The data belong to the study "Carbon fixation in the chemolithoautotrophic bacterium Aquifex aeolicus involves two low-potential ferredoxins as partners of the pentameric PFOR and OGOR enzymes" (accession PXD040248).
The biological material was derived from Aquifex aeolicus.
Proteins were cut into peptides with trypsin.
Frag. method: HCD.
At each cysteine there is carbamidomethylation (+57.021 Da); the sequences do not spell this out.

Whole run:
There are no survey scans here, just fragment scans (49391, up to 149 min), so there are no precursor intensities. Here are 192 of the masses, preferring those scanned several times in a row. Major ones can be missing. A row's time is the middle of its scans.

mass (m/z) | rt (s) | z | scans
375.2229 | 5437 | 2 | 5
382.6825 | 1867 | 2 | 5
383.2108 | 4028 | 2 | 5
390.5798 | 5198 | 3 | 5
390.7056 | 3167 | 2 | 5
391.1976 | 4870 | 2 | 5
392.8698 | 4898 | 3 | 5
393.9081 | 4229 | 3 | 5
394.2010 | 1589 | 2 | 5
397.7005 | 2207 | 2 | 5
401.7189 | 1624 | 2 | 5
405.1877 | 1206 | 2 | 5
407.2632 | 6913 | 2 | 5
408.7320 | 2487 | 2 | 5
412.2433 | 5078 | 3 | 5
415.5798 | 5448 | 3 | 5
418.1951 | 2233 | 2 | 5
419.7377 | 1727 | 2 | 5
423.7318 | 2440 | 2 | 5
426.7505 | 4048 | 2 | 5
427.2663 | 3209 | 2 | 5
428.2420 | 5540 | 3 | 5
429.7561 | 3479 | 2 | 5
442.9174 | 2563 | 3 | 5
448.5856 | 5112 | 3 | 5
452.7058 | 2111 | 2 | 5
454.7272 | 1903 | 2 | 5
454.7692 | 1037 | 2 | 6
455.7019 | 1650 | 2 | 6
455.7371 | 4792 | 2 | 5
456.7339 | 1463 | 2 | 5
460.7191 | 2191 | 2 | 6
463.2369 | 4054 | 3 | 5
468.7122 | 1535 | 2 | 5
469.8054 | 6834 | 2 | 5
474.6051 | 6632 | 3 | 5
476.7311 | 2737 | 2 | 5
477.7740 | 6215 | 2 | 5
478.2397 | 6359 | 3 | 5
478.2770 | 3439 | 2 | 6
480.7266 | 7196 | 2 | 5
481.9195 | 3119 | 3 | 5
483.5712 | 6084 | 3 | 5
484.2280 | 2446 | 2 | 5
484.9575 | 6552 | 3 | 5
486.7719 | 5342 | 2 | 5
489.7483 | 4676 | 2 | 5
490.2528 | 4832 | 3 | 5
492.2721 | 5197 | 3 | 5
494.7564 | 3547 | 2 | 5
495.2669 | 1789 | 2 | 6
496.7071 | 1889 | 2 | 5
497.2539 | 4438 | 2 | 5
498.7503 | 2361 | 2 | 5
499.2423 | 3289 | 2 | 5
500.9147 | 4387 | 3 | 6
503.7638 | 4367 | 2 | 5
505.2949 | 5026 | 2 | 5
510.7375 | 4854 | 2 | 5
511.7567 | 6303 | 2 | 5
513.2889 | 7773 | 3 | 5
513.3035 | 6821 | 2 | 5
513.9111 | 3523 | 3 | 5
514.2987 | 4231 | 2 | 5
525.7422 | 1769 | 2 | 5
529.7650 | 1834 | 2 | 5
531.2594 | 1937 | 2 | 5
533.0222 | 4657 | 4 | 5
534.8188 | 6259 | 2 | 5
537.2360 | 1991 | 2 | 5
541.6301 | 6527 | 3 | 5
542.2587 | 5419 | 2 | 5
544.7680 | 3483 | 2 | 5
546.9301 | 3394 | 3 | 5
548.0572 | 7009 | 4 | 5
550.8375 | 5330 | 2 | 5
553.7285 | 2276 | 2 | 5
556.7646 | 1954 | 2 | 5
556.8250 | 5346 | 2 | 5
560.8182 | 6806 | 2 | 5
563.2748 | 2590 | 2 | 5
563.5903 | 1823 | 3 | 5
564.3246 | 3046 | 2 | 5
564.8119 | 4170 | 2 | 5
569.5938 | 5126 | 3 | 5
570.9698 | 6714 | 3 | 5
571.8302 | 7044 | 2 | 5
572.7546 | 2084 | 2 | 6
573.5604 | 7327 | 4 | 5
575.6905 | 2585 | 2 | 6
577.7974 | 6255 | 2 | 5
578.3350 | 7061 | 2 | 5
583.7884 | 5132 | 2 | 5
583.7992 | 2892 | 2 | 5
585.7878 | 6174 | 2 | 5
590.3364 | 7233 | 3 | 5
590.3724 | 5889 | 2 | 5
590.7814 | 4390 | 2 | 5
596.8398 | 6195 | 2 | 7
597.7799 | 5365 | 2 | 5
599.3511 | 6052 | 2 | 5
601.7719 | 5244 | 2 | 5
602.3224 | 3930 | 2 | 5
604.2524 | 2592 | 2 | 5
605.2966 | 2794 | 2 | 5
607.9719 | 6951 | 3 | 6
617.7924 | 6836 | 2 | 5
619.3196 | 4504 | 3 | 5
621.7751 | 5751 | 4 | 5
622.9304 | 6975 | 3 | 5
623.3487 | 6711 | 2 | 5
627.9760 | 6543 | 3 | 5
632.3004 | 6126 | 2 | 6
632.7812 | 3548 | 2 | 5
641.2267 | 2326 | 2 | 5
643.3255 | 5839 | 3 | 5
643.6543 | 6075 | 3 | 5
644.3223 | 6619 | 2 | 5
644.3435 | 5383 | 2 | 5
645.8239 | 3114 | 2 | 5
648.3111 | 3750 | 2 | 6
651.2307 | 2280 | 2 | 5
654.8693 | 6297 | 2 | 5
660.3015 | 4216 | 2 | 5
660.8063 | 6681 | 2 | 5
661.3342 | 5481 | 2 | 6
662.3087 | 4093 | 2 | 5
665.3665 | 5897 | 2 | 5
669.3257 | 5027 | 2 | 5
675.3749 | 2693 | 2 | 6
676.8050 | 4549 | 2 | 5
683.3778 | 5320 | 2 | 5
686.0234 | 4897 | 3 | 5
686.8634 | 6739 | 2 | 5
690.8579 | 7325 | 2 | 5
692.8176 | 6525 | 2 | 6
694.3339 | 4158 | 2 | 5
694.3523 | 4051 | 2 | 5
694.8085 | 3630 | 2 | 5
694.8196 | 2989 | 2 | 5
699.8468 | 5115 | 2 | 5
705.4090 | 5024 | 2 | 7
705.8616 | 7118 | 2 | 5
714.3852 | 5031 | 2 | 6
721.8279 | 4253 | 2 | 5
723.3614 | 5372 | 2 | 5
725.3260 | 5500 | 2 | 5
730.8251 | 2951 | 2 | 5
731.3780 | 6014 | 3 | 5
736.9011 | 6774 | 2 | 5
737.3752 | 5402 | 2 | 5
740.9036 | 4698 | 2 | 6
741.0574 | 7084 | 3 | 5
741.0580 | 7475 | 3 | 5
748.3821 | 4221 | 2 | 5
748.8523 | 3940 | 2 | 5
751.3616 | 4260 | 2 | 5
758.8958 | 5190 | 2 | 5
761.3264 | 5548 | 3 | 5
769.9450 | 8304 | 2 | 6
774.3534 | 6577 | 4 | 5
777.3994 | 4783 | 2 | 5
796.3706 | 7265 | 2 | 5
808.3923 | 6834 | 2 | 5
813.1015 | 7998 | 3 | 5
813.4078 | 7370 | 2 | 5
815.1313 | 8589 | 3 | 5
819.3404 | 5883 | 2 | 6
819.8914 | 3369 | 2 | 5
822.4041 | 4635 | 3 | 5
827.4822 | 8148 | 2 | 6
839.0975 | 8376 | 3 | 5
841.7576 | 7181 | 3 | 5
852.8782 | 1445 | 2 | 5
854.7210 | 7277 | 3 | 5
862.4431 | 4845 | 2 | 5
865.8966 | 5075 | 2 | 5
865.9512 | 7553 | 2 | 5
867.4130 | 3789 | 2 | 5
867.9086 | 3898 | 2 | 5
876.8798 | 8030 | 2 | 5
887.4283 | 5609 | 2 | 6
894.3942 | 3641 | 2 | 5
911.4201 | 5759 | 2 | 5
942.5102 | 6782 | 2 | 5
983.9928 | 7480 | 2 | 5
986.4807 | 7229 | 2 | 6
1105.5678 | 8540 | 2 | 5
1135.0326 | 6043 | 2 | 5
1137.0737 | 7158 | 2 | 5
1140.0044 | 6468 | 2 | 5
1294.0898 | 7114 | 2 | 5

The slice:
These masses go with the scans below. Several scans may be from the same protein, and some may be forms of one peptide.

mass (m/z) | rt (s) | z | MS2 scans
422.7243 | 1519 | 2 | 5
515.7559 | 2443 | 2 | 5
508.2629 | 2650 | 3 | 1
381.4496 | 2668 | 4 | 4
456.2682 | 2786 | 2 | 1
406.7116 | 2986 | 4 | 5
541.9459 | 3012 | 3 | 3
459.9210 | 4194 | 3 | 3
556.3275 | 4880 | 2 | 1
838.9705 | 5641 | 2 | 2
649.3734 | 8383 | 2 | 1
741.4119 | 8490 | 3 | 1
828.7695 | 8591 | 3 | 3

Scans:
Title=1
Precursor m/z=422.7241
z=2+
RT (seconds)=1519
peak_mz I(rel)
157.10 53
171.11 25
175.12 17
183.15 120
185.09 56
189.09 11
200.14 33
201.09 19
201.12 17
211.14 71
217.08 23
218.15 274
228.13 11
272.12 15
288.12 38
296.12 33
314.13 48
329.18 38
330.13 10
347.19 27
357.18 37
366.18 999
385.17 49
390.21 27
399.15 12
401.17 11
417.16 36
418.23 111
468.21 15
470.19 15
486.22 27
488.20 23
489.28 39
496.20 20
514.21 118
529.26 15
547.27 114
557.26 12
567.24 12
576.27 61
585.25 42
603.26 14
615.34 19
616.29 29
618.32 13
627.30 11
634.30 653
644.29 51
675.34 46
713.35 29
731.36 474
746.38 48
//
Top hit: LPSEAEAK [99%]
From: citrate synthase (unknown stereospecificity) (gltA, O66541)
Ion assignments:
int. PS-28: 157.10
a2: 183.15
int. PS: 185.09
int. SE-28: 189.09
y2-18: 200.14
int. EA: 201.09
y2-17: 201.12
b2: 211.14
int. SE: 217.08
y2: 218.15
int. AEA: 272.12
int. SEA: 288.12
int. PSE-18: 296.12
int. PSE: 314.13
y3-18: 329.18
int. EAE: 330.13
y3: 347.19
y7-18^2+: 357.18
y7^2+: 366.18
int. PSEA: 385.17
int. EAEA: 401.17
int. SEAE: 417.16
y4: 418.23
int. PSEAE: 514.21
y5-18: 529.26
y5: 547.27
int. PSEAEA: 585.25
y6-18: 616.29
b6: 627.30
y6: 634.30
y7-18: 713.35
y7: 731.36

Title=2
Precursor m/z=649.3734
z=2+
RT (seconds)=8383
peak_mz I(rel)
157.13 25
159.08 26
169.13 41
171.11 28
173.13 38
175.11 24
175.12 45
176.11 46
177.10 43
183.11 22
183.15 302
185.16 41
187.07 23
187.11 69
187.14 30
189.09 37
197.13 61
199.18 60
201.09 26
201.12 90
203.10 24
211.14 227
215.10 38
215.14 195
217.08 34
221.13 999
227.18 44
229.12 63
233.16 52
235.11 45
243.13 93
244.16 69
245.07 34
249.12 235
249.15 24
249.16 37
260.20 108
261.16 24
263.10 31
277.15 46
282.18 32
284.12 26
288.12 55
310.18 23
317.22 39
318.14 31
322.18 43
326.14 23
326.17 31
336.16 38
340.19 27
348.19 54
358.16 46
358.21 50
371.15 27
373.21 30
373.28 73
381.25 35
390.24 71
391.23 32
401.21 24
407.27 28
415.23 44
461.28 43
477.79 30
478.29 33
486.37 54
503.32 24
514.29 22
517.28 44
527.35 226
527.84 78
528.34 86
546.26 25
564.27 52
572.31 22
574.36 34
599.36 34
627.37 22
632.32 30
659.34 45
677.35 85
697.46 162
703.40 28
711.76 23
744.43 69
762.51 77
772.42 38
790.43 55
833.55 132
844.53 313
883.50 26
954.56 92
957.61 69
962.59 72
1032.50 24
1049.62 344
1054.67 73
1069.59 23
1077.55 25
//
Top hit: TFSEAIYLLLK [99%]
From: citrate synthase (unknown stereospecificity) (gltA, O66541)
Ion assignments:
a2: 221.13
b2: 249.12
y2: 260.20
int. SEA: 288.12
b3-18: 318.14
b3: 336.16
int. AIY: 348.19
y3: 373.28
int. IYL: 390.24
int. SEAI: 401.21
int. AIYL: 461.28
y4: 486.37
int. IYLL: 503.32
y6: 762.51
y7: 833.55
y8: 962.59
y9: 1049.62

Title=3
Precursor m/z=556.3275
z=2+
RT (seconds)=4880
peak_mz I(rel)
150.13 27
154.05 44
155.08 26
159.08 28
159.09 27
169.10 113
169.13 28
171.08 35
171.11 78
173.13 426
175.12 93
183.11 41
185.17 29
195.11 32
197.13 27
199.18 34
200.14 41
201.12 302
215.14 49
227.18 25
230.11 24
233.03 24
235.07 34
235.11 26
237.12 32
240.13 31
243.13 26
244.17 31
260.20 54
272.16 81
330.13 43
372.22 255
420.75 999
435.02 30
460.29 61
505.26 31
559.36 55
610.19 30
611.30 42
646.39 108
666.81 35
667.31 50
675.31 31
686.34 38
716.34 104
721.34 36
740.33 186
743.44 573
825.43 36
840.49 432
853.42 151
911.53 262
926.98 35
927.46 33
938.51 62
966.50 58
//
Top hit: SIAPPSVIATR [99%]
From: citrate synthase (unknown stereospecificity) (gltA, O66541)
Ion assignments:
int. AP: 169.10
a2: 173.13
y1: 175.12
b2-18: 183.11
int. PP: 195.11
b2: 201.12
a3: 244.17
b3: 272.16
y7^2+: 372.22
y8^2+: 420.75
y4: 460.29
y5: 559.36
y6: 646.39
y7: 743.44
y8: 840.49
y9: 911.53

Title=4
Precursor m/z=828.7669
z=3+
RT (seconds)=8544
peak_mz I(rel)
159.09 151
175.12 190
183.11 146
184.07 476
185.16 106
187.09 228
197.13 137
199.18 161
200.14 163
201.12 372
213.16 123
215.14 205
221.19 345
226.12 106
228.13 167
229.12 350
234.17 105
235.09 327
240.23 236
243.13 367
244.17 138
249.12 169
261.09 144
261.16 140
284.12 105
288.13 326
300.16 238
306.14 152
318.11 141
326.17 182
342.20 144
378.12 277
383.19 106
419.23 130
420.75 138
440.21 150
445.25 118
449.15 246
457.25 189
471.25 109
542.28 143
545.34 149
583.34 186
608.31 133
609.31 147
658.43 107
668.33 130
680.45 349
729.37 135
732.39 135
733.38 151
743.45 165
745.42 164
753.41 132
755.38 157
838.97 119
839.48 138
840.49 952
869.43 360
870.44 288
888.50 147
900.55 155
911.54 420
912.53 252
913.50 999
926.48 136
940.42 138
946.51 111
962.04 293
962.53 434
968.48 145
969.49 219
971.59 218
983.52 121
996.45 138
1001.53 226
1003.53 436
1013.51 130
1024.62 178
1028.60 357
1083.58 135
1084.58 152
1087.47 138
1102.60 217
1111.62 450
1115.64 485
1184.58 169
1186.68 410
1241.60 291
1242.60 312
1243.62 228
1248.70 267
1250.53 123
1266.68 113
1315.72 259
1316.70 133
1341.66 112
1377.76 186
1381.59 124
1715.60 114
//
Compared with scan 3, this peptide measures about 1372.64 Da heavier. Recurring here: that scan's y1, y7, y8, y8^2+ and y9.
Top hit: MMDAIFVSVIEHSIAPPSVIATR [90%]
From: citrate synthase (unknown stereospecificity) (gltA, O66541)
Ion assignments:
y1: 175.12
a2: 235.09
int. DAI: 300.16
int. MDA: 318.11
int. VIE: 342.20
b3: 378.12
y8^2+: 420.75
b4: 449.15
y7: 743.45
y16^2+: 838.97
y16^2+ isotope: 839.48
y8: 840.49
y17^2+: 888.50
y9: 911.54
y18^2+: 962.04
y18^2+ isotope: 962.53
y10: 1024.62
y21-18^2+: 1102.60
y21^2+: 1111.62
y12: 1248.70
y13: 1377.76

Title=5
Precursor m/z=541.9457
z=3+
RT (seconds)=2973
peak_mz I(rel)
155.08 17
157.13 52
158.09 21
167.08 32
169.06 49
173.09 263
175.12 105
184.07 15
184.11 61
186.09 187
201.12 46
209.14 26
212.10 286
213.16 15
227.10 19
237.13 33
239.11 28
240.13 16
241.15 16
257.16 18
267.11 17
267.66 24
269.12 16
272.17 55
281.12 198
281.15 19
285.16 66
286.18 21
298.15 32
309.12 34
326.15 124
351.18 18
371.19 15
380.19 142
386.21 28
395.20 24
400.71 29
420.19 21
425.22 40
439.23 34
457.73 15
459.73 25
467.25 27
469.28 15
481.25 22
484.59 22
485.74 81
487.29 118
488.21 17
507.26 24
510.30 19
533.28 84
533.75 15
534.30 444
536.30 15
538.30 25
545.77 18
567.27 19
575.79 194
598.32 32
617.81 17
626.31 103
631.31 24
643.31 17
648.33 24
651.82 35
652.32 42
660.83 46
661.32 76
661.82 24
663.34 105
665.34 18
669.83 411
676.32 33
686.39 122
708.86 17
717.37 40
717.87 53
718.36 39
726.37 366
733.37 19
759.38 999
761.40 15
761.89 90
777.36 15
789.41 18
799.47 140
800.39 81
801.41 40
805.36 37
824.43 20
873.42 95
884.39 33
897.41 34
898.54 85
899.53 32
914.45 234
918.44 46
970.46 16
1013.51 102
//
Top hit: TAISTHVNHEPYVR [99%]
From: citrate synthase (unknown stereospecificity) (gltA, O66541)
Ion assignments:
b2-18: 155.08
y1-17: 158.09
b2: 173.09
y1: 175.12
int. IS: 201.12
int. HV-28: 209.14
int. EP: 227.10
int. HV: 237.13
int. TH: 239.11
y2-17: 257.16
int. HE: 267.11
y4^2+: 267.66
b3: 286.18
int. STH: 326.15
int. HVN: 351.18
y6^2+: 400.71
int. STHV: 425.22
int. ISTH: 439.23
y7^2+: 457.73
b9^2+: 481.25
y12^3+: 484.59
y8^2+: 507.26
y4: 534.30
b10^2+: 545.77
y9-17^2+: 567.27
y9^2+: 575.79
y10^2+: 626.31
y11-18^2+: 660.83
y5: 663.34
y11^2+: 669.83
y12-18^2+: 717.37
y12-18^2+ isotope: 717.87
y12^2+: 726.37
y13^2+: 761.89
b8: 824.43
y7-17: 897.41
y7: 914.45
y8: 1013.51

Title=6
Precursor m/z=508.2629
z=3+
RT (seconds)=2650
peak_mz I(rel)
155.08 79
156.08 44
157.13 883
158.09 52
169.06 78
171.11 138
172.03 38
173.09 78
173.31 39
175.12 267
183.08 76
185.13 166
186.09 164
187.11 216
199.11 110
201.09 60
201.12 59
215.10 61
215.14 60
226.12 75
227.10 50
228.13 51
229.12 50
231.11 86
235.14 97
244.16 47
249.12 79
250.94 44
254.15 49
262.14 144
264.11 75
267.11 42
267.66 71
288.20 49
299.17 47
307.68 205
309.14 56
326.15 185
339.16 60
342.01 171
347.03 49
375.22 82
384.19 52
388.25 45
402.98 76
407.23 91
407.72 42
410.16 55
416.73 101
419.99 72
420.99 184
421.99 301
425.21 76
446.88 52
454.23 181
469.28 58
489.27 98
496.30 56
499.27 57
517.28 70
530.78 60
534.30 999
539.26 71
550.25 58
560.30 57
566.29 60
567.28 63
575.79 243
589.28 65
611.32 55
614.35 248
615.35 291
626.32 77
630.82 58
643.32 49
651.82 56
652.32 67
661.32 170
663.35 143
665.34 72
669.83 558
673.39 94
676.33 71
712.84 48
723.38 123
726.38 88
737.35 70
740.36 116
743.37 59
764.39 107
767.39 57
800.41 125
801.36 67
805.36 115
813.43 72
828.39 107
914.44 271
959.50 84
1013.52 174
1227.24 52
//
Relative to scan 5, the neutral mass is about 101.05 Da lighter. Shared peaks include scan 5's y4^2+, y5, y7, y8, y9^2+, y10^2+, y11^2+ and y12^2+. Shifted by that mass: scan 5's b3 to 185.13 (b2 here), b8 to 723.38 (b7 here).
Top hit: AISTHVNHEPYVR [99%]
From: citrate synthase (unknown stereospecificity) (gltA, O66541)
Ion assignments:
a2: 157.13
y1-17: 158.09
y1: 175.12
b2: 185.13
a3: 244.16
b3-18: 254.15
y4^2+: 267.66
int. STH: 326.15
int. STHV: 425.21
y4-17: 517.28
y4: 534.30
y9-17^2+: 567.28
y9^2+: 575.79
y10^2+: 626.32
y11-17^2+: 661.32
y5: 663.35
y11^2+: 669.83
b7: 723.38
y12^2+: 726.38
y6: 800.41
y7: 914.44
y8: 1013.52

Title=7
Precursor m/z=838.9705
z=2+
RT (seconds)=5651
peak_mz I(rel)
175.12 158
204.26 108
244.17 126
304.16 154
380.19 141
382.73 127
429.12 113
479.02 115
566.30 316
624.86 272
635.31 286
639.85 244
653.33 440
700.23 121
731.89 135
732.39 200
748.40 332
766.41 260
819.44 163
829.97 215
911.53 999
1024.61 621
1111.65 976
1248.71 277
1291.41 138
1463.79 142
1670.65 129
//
Against scan 3, this peptide measures about 565.29 Da heavier. Shared peaks include that scan's y1 and y9. Moved by the same mass: scan 3's b2 to 766.41 (b7 here).
Top hit: SVIEHSIAPPSVIATR [90%]
From: citrate synthase (unknown stereospecificity) (gltA, O66541)
Ion assignments:
y1: 175.12
int. IEH: 380.19
b5: 566.30
y12^2+: 624.86
b6-18: 635.31
b6: 653.33
b7-18: 748.40
b7: 766.41
b8-18: 819.44
parent-18^2+: 829.97
y9: 911.53
y11: 1111.65
y12: 1248.71

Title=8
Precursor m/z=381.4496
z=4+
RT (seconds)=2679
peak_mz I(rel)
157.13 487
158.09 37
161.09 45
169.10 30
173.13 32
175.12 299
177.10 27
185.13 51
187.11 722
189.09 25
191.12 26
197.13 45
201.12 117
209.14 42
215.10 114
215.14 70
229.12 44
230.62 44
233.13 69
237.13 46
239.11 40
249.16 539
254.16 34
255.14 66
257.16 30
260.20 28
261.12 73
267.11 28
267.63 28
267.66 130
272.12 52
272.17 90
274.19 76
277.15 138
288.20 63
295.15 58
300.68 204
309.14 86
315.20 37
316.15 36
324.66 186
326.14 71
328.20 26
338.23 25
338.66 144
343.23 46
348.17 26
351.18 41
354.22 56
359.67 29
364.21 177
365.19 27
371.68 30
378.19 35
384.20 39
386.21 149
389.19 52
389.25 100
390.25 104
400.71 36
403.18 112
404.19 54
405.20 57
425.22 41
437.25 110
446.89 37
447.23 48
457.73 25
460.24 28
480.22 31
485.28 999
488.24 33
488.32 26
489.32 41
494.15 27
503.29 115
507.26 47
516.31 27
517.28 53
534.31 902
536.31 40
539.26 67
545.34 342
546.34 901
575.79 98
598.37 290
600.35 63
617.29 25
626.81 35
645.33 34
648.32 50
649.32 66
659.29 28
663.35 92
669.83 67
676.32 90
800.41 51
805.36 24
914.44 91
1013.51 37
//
Same neutral mass as scan 6, in a different charge state and at about the same time. Shared peaks include that scan's y4, y4^2+, y5, y6, y7, y8, y9^2+ and y11^2+.
Top hit: AISTHVNHEPYVR [99%]
From: citrate synthase (unknown stereospecificity) (gltA, O66541)
Ion assignments:
a2: 157.13
y1-17: 158.09
y1: 175.12
b2: 185.13
y2-17: 257.16
y4^2+: 267.66
y2: 274.19
int. STH: 326.14
int. HVN: 351.18
y9^3+: 384.20
y6^2+: 400.71
int. STHV: 425.22
y3: 437.25
y11^3+: 446.89
y11^3+ isotope: 447.23
y7^2+: 457.73
int. VNHE: 480.22
int. HVNH: 488.24
y8^2+: 507.26
y4-17: 517.28
y4: 534.31
y9^2+: 575.79
y5-18: 645.33
y5: 663.35
y11^2+: 669.83
y6: 800.41
y7: 914.44
y8: 1013.51

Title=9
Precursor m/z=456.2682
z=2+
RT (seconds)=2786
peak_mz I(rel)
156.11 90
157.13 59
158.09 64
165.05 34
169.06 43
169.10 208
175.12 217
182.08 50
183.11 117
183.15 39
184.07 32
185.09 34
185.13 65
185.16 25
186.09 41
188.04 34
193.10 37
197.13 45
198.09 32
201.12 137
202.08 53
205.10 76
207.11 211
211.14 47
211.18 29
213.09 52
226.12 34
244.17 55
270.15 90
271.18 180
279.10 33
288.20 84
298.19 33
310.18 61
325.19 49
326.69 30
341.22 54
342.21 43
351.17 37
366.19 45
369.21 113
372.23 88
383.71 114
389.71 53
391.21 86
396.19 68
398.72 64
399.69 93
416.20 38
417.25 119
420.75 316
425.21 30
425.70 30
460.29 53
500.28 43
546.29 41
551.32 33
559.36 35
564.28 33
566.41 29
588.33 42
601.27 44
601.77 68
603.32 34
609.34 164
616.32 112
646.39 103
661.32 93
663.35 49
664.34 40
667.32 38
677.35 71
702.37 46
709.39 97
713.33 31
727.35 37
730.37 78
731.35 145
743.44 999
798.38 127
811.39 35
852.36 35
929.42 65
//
Against scan 3, this peptide measures about 200.12 Da lighter. Recurring here: that scan's y1, y4, y5, y6, y7, y7^2+ and y8^2+.
Top hit: APPSVIATR [99%]
From: citrate synthase (unknown stereospecificity) (gltA, O66541)
Ion assignments:
y1-17: 158.09
b2: 169.10
y1: 175.12
y5-18^2+: 271.18
y7^2+: 372.23
y8^2+: 420.75
y4: 460.29
y5: 559.36
y6: 646.39
y7: 743.44

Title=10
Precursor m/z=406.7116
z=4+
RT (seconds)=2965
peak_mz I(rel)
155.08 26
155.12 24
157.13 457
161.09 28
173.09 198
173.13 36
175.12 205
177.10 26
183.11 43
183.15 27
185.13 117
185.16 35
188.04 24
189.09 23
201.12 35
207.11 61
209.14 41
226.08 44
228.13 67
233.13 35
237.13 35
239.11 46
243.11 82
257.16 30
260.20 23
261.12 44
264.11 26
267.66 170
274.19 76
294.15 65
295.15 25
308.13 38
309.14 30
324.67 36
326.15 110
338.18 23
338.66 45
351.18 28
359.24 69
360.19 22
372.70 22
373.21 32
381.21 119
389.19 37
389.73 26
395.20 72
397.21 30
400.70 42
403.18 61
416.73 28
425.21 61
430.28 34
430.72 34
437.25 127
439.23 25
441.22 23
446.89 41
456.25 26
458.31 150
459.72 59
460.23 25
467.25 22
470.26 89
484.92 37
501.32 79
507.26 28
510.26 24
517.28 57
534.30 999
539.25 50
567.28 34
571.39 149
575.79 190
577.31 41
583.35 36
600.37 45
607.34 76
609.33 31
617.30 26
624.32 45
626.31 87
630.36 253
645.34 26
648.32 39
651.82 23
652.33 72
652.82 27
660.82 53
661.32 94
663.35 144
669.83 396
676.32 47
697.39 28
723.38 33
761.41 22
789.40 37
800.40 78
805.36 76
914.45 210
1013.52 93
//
The same neutral mass as scan 5, in a different charge state and at about the same time. Recurring here: scan 5's y5, y6^2+, y7, y8, y8^2+, y9^2+, y10^2+ and y11^2+.
Top hit: TAISTHVNHEPYVR [99%]
From: citrate synthase (unknown stereospecificity) (gltA, O66541)
Ion assignments:
b2-18: 155.08
int. AI-28: 157.13
int. ST-28: 161.09
b2: 173.09
int. IS-28: 173.13
y1: 175.12
int. IS-18: 183.11
int. AI: 185.13
int. ST: 189.09
int. IS: 201.12
int. HV-28: 209.14
int. PY-28: 233.13
int. HV: 237.13
int. TH: 239.11
y2-17: 257.16
int. PY: 261.12
y4^2+: 267.66
y2: 274.19
int. STH-18: 308.13
int. STH: 326.15
int. THV: 338.18
int. HVN: 351.18
int. PYV: 360.19
b4: 373.21
y6^2+: 400.70
int. STHV: 425.21
y3: 437.25
int. ISTH: 439.23
y11^3+: 446.89
b5-18: 456.25
y8^2+: 507.26
y4-17: 517.28
y4: 534.30
y9-17^2+: 567.28
y9^2+: 575.79
y10^2+: 626.31
y5-18: 645.34
y11-18^2+: 660.82
y11-17^2+: 661.32
y5: 663.35
y11^2+: 669.83
y6: 800.40
y7: 914.45
y8: 1013.52

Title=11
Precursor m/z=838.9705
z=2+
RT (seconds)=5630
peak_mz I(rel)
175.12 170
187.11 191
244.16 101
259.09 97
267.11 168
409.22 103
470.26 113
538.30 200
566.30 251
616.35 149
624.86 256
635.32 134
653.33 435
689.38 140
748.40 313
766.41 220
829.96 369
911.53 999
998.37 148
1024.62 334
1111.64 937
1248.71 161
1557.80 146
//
Same precursor as scan 7 and at about the same time. Recurring here: that scan's b5, b6, b7, y1, y9, y11, y12 and y12^2+.
Top hit: SVIEHSIAPPSVIATR [85%]
From: citrate synthase (unknown stereospecificity) (gltA, O66541)
Ion assignments:
y1: 175.12
b2: 187.11
int. EH: 267.11
int. HSIA: 409.22
a5: 538.30
b5: 566.30
y12-17^2+: 616.35
y12^2+: 624.86
b6-18: 635.32
b6: 653.33
y13^2+: 689.38
b7-18: 748.40
b7: 766.41
parent-18^2+: 829.96
y9: 911.53
y10: 1024.62
y11: 1111.64
y12: 1248.71

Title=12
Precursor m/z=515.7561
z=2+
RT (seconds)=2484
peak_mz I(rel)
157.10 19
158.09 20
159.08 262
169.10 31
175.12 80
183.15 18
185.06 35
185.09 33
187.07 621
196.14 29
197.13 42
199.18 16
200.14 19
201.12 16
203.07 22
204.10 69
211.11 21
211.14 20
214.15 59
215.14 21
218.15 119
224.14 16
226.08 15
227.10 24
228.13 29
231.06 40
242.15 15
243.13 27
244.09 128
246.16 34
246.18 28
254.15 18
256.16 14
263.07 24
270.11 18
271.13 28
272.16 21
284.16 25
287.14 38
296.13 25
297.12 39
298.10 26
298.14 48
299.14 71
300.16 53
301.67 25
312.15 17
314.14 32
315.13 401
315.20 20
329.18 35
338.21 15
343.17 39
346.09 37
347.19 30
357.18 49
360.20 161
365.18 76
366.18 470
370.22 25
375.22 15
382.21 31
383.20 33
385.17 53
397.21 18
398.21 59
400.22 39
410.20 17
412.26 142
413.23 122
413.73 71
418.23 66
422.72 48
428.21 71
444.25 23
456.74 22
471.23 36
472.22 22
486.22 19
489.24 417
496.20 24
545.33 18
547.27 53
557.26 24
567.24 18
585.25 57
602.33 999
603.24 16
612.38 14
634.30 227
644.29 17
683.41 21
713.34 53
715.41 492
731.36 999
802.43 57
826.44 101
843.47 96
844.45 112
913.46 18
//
Compared with scan 1, the neutral mass is about 186.06 Da heavier. Recurring here: that scan's y2, y3, y4, y5, y6, y7 and y7^2+. Shifted by that mass: scan 1's b2 to 397.21 (b4 here).
Top hit: GELPSEAEAK [99%]
From: citrate synthase (unknown stereospecificity) (gltA, O66541)
Ion assignments:
a2: 159.08
b2: 187.07
y2-18: 200.14
y2-17: 201.12
y2: 218.15
a3: 272.16
int. PSE-18: 296.13
b3: 300.16
int. PSE: 314.14
y3-18: 329.18
y3: 347.19
y7-18^2+: 357.18
y7^2+: 366.18
int. PSEA: 385.17
b4: 397.21
y4-18: 400.22
y4: 418.23
y8^2+: 422.72
y5: 547.27
int. PSEAEA: 585.25
y6: 634.30
y7-18: 713.34
y7: 731.36
y8: 844.45
Likely interfering peptide: ADQIIENAR [z=2] - y1 175.12, y2 246.16, b3 315.13, y3 360.20, b4 428.21, y4 489.24, y5 602.33, y6 715.41, y7 843.47

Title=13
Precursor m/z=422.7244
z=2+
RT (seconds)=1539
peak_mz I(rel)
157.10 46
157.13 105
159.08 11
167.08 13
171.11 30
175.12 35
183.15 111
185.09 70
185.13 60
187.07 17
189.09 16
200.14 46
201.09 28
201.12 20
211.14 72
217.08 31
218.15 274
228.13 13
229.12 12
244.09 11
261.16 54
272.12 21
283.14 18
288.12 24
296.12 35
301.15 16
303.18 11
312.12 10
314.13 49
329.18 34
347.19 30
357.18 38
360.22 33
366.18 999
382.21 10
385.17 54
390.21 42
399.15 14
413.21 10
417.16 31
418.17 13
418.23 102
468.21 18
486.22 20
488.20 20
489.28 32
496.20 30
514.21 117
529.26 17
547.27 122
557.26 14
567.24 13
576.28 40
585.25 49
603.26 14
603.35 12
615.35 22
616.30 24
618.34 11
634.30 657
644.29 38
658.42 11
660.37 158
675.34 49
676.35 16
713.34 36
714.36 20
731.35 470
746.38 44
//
The same precursor as scan 1 and at about the same time. Recurring here: that scan's b2, y2, y3, y4, y5, y6, y7 and y7^2+.
Top hit: LPSEAEAK [99%]
From: citrate synthase (unknown stereospecificity) (gltA, O66541)
Ion assignments:
int. PS-28: 157.10
int. PS-18: 167.08
a2: 183.15
int. PS: 185.09
int. SE-28: 189.09
y2-18: 200.14
int. EA: 201.09
y2-17: 201.12
b2: 211.14
int. SE: 217.08
y2: 218.15
int. AEA: 272.12
int. SEA: 288.12
int. PSE-18: 296.12
int. PSE: 314.13
y3-18: 329.18
y3: 347.19
y7-18^2+: 357.18
y7^2+: 366.18
int. PSEA: 385.17
int. SEAE: 417.16
y4: 418.23
int. PSEAE: 514.21
y5-18: 529.26
y5: 547.27
int. PSEAEA: 585.25
y6-18: 616.30
y6: 634.30
y7-18: 713.34
y7: 731.35

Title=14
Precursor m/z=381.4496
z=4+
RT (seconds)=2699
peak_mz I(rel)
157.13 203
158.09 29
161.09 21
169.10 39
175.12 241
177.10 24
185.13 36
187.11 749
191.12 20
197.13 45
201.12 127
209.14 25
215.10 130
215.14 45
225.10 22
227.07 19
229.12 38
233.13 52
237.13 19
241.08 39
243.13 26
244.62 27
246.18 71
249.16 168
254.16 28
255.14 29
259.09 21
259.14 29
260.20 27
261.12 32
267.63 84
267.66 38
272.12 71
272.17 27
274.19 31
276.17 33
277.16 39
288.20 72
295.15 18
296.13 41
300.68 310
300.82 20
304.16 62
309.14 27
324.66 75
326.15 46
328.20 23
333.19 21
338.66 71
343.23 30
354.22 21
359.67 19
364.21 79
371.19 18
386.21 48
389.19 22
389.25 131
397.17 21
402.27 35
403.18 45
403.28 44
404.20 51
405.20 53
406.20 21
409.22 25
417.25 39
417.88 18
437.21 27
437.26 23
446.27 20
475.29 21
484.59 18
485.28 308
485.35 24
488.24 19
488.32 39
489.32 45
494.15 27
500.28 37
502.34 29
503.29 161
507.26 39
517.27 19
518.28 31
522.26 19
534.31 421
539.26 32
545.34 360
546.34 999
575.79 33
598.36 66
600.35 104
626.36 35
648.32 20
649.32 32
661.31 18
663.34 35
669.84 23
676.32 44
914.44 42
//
The same precursor as scan 8 and at about the same time. Shared peaks include scan 8's y3, y4, y4^2+, y5, y7, y8^2+, y9^2+ and y11^2+.
Top hit: AISTHVNHEPYVR [99%]
From: citrate synthase (unknown stereospecificity) (gltA, O66541)
Ion assignments:
a2: 157.13
y1-17: 158.09
y1: 175.12
b2: 185.13
y4-17^2+: 259.14
y4^2+: 267.66
y2: 274.19
y10^3+: 417.88
y3: 437.26
y12^3+: 484.59
y8^2+: 507.26
y4-17: 517.27
y4: 534.31
y9^2+: 575.79
y11-17^2+: 661.31
y5: 663.34
y11^2+: 669.84
y7: 914.44

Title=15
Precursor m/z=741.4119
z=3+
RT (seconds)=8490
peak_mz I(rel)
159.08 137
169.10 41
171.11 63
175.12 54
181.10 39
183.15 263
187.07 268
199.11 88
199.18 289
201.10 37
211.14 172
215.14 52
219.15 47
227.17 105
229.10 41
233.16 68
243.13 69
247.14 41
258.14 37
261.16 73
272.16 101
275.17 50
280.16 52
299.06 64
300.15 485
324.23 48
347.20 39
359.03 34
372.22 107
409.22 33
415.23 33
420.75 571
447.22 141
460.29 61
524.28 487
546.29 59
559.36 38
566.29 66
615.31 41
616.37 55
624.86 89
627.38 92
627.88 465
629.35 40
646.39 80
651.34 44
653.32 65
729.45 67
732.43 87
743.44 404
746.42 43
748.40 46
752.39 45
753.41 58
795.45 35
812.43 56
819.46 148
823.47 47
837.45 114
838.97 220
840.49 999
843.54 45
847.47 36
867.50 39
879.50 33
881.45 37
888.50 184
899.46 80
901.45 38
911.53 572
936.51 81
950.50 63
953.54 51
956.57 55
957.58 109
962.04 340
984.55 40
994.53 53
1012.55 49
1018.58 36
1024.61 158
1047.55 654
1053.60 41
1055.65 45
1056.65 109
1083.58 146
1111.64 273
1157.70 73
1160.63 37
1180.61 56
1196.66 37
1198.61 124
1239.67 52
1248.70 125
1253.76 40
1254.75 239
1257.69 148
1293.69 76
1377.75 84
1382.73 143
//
Relative to scan 4, this peptide measures about 262.06 Da lighter. Recurring here: that scan's y8^2+, y9, y10, y12, y13, y16^2+, y17^2+ and y18^2+.
Top hit: DAIFVSVIEHSIAPPSVIATR [99%]
From: citrate synthase (unknown stereospecificity) (gltA, O66541)
Ion assignments:
a2: 159.08
int. AP: 169.10
y1: 175.12
b2: 187.07
int. IE-28: 215.14
int. FV-28: 219.15
int. IF-28: 233.16
int. IE: 243.13
int. FV: 247.14
int. IF: 261.16
a3: 272.16
b3: 300.15
y3: 347.20
y7^2+: 372.22
int. HSIA: 409.22
y8^2+: 420.75
b4: 447.22
y4: 460.29
b5: 546.29
y5: 559.36
b6-18: 615.31
y12^2+: 624.86
y6: 646.39
y7: 743.44
y15^2+: 795.45
y8-17: 823.47
y16^2+: 838.97
y8: 840.49
y17-18^2+: 879.50
y17^2+: 888.50
y9: 911.53
y18^2+: 962.04
y19^2+: 1018.58
y10: 1024.61
y11: 1111.64
b11: 1198.61
y12: 1248.70
b12-18: 1293.69
y13: 1377.75
b13: 1382.73

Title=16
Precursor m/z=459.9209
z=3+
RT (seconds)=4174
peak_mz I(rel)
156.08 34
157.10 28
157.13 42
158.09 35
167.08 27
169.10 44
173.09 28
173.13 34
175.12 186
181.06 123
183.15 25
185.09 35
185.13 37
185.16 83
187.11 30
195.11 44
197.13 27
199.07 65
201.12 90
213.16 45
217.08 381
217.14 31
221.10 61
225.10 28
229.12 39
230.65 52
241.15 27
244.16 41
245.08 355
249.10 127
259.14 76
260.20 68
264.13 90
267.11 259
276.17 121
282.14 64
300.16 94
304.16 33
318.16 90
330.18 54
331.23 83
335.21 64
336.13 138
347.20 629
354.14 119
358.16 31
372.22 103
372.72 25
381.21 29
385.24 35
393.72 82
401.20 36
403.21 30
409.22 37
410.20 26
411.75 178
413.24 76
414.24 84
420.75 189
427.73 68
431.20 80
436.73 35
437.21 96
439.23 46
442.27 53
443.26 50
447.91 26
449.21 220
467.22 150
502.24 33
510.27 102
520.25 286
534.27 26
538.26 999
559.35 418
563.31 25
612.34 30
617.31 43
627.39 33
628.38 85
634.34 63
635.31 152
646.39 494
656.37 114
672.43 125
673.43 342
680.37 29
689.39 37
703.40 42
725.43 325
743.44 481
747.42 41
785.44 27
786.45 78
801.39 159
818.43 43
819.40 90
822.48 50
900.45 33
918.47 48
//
Against scan 3, the neutral mass is about 266.10 Da heavier. Recurring here: scan 3's y1, y5, y6, y7, y7^2+ and y8^2+. Moved by the same mass: scan 3's b2 to 467.22 (b4 here), b3 to 538.26 (b5 here).
Top hit: EHSIAPPSVIATR [99%]
From: citrate synthase (unknown stereospecificity) (gltA, O66541)
Ion assignments:
int. PS-28: 157.10
int. IA-28: 157.13
y1-17: 158.09
int. PS-18: 167.08
int. AP: 169.10
int. AT: 173.09
int. SI-28: 173.13
y1: 175.12
int. PS: 185.09
int. IA: 185.13
int. VI-28: 185.16
int. SV: 187.11
int. PP: 195.11
int. SI: 201.12
int. VI: 213.16
int. HS: 225.10
y4^2+: 230.65
b2-18: 249.10
y2-17: 259.14
int. PPS-18: 264.13
b2: 267.11
y2: 276.17
int. PPS: 282.14
b6^2+: 318.16
y3-17: 330.18
b3-18: 336.13
y3: 347.20
b3: 354.14
y7^2+: 372.22
int. PPSV: 381.21
int. VIAT: 385.24
b8-18^2+: 401.20
int. HSIA: 409.22
b8^2+: 410.20
y8-18^2+: 411.75
y8^2+: 420.75
a4: 439.23
y4-17: 443.26
b4-18: 449.21
b4: 467.22
a5: 510.27
b5-18: 520.25
b5: 538.26
y5: 559.35
b6-18: 617.31
y6-18: 628.38
b6: 635.31
y6: 646.39
y7-18: 725.43
y7: 743.44
b8-18: 801.39
b8: 819.40
y8-18: 822.48
b9-18: 900.45
b9: 918.47

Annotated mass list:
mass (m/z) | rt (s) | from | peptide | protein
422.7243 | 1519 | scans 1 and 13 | LPSEAEAK | gltA
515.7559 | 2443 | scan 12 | GELPSEAEAK | gltA
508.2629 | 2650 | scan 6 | AISTHVNHEPYVR | gltA
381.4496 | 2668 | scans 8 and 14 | AISTHVNHEPYVR | gltA
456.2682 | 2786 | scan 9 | APPSVIATR | gltA
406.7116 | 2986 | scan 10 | TAISTHVNHEPYVR | gltA
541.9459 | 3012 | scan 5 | TAISTHVNHEPYVR | gltA
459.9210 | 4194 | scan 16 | EHSIAPPSVIATR | gltA
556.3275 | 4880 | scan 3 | SIAPPSVIATR | gltA
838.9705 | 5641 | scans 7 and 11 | SVIEHSIAPPSVIATR | gltA
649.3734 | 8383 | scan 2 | TFSEAIYLLLK | gltA
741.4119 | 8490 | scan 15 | DAIFVSVIEHSIAPPSVIATR | gltA
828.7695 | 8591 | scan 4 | MMDAIFVSVIEHSIAPPSVIATR | gltA

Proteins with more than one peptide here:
- Scans 1, 2, 3, 4, 5, 6, 7, 8, 9, 10, 11, 12, 13, 14, 15 and 16: 11 peptides of citrate synthase (unknown stereospecificity) (gltA, O66541). These scans cover residues 8-21 and 33-76 of its 259 residues.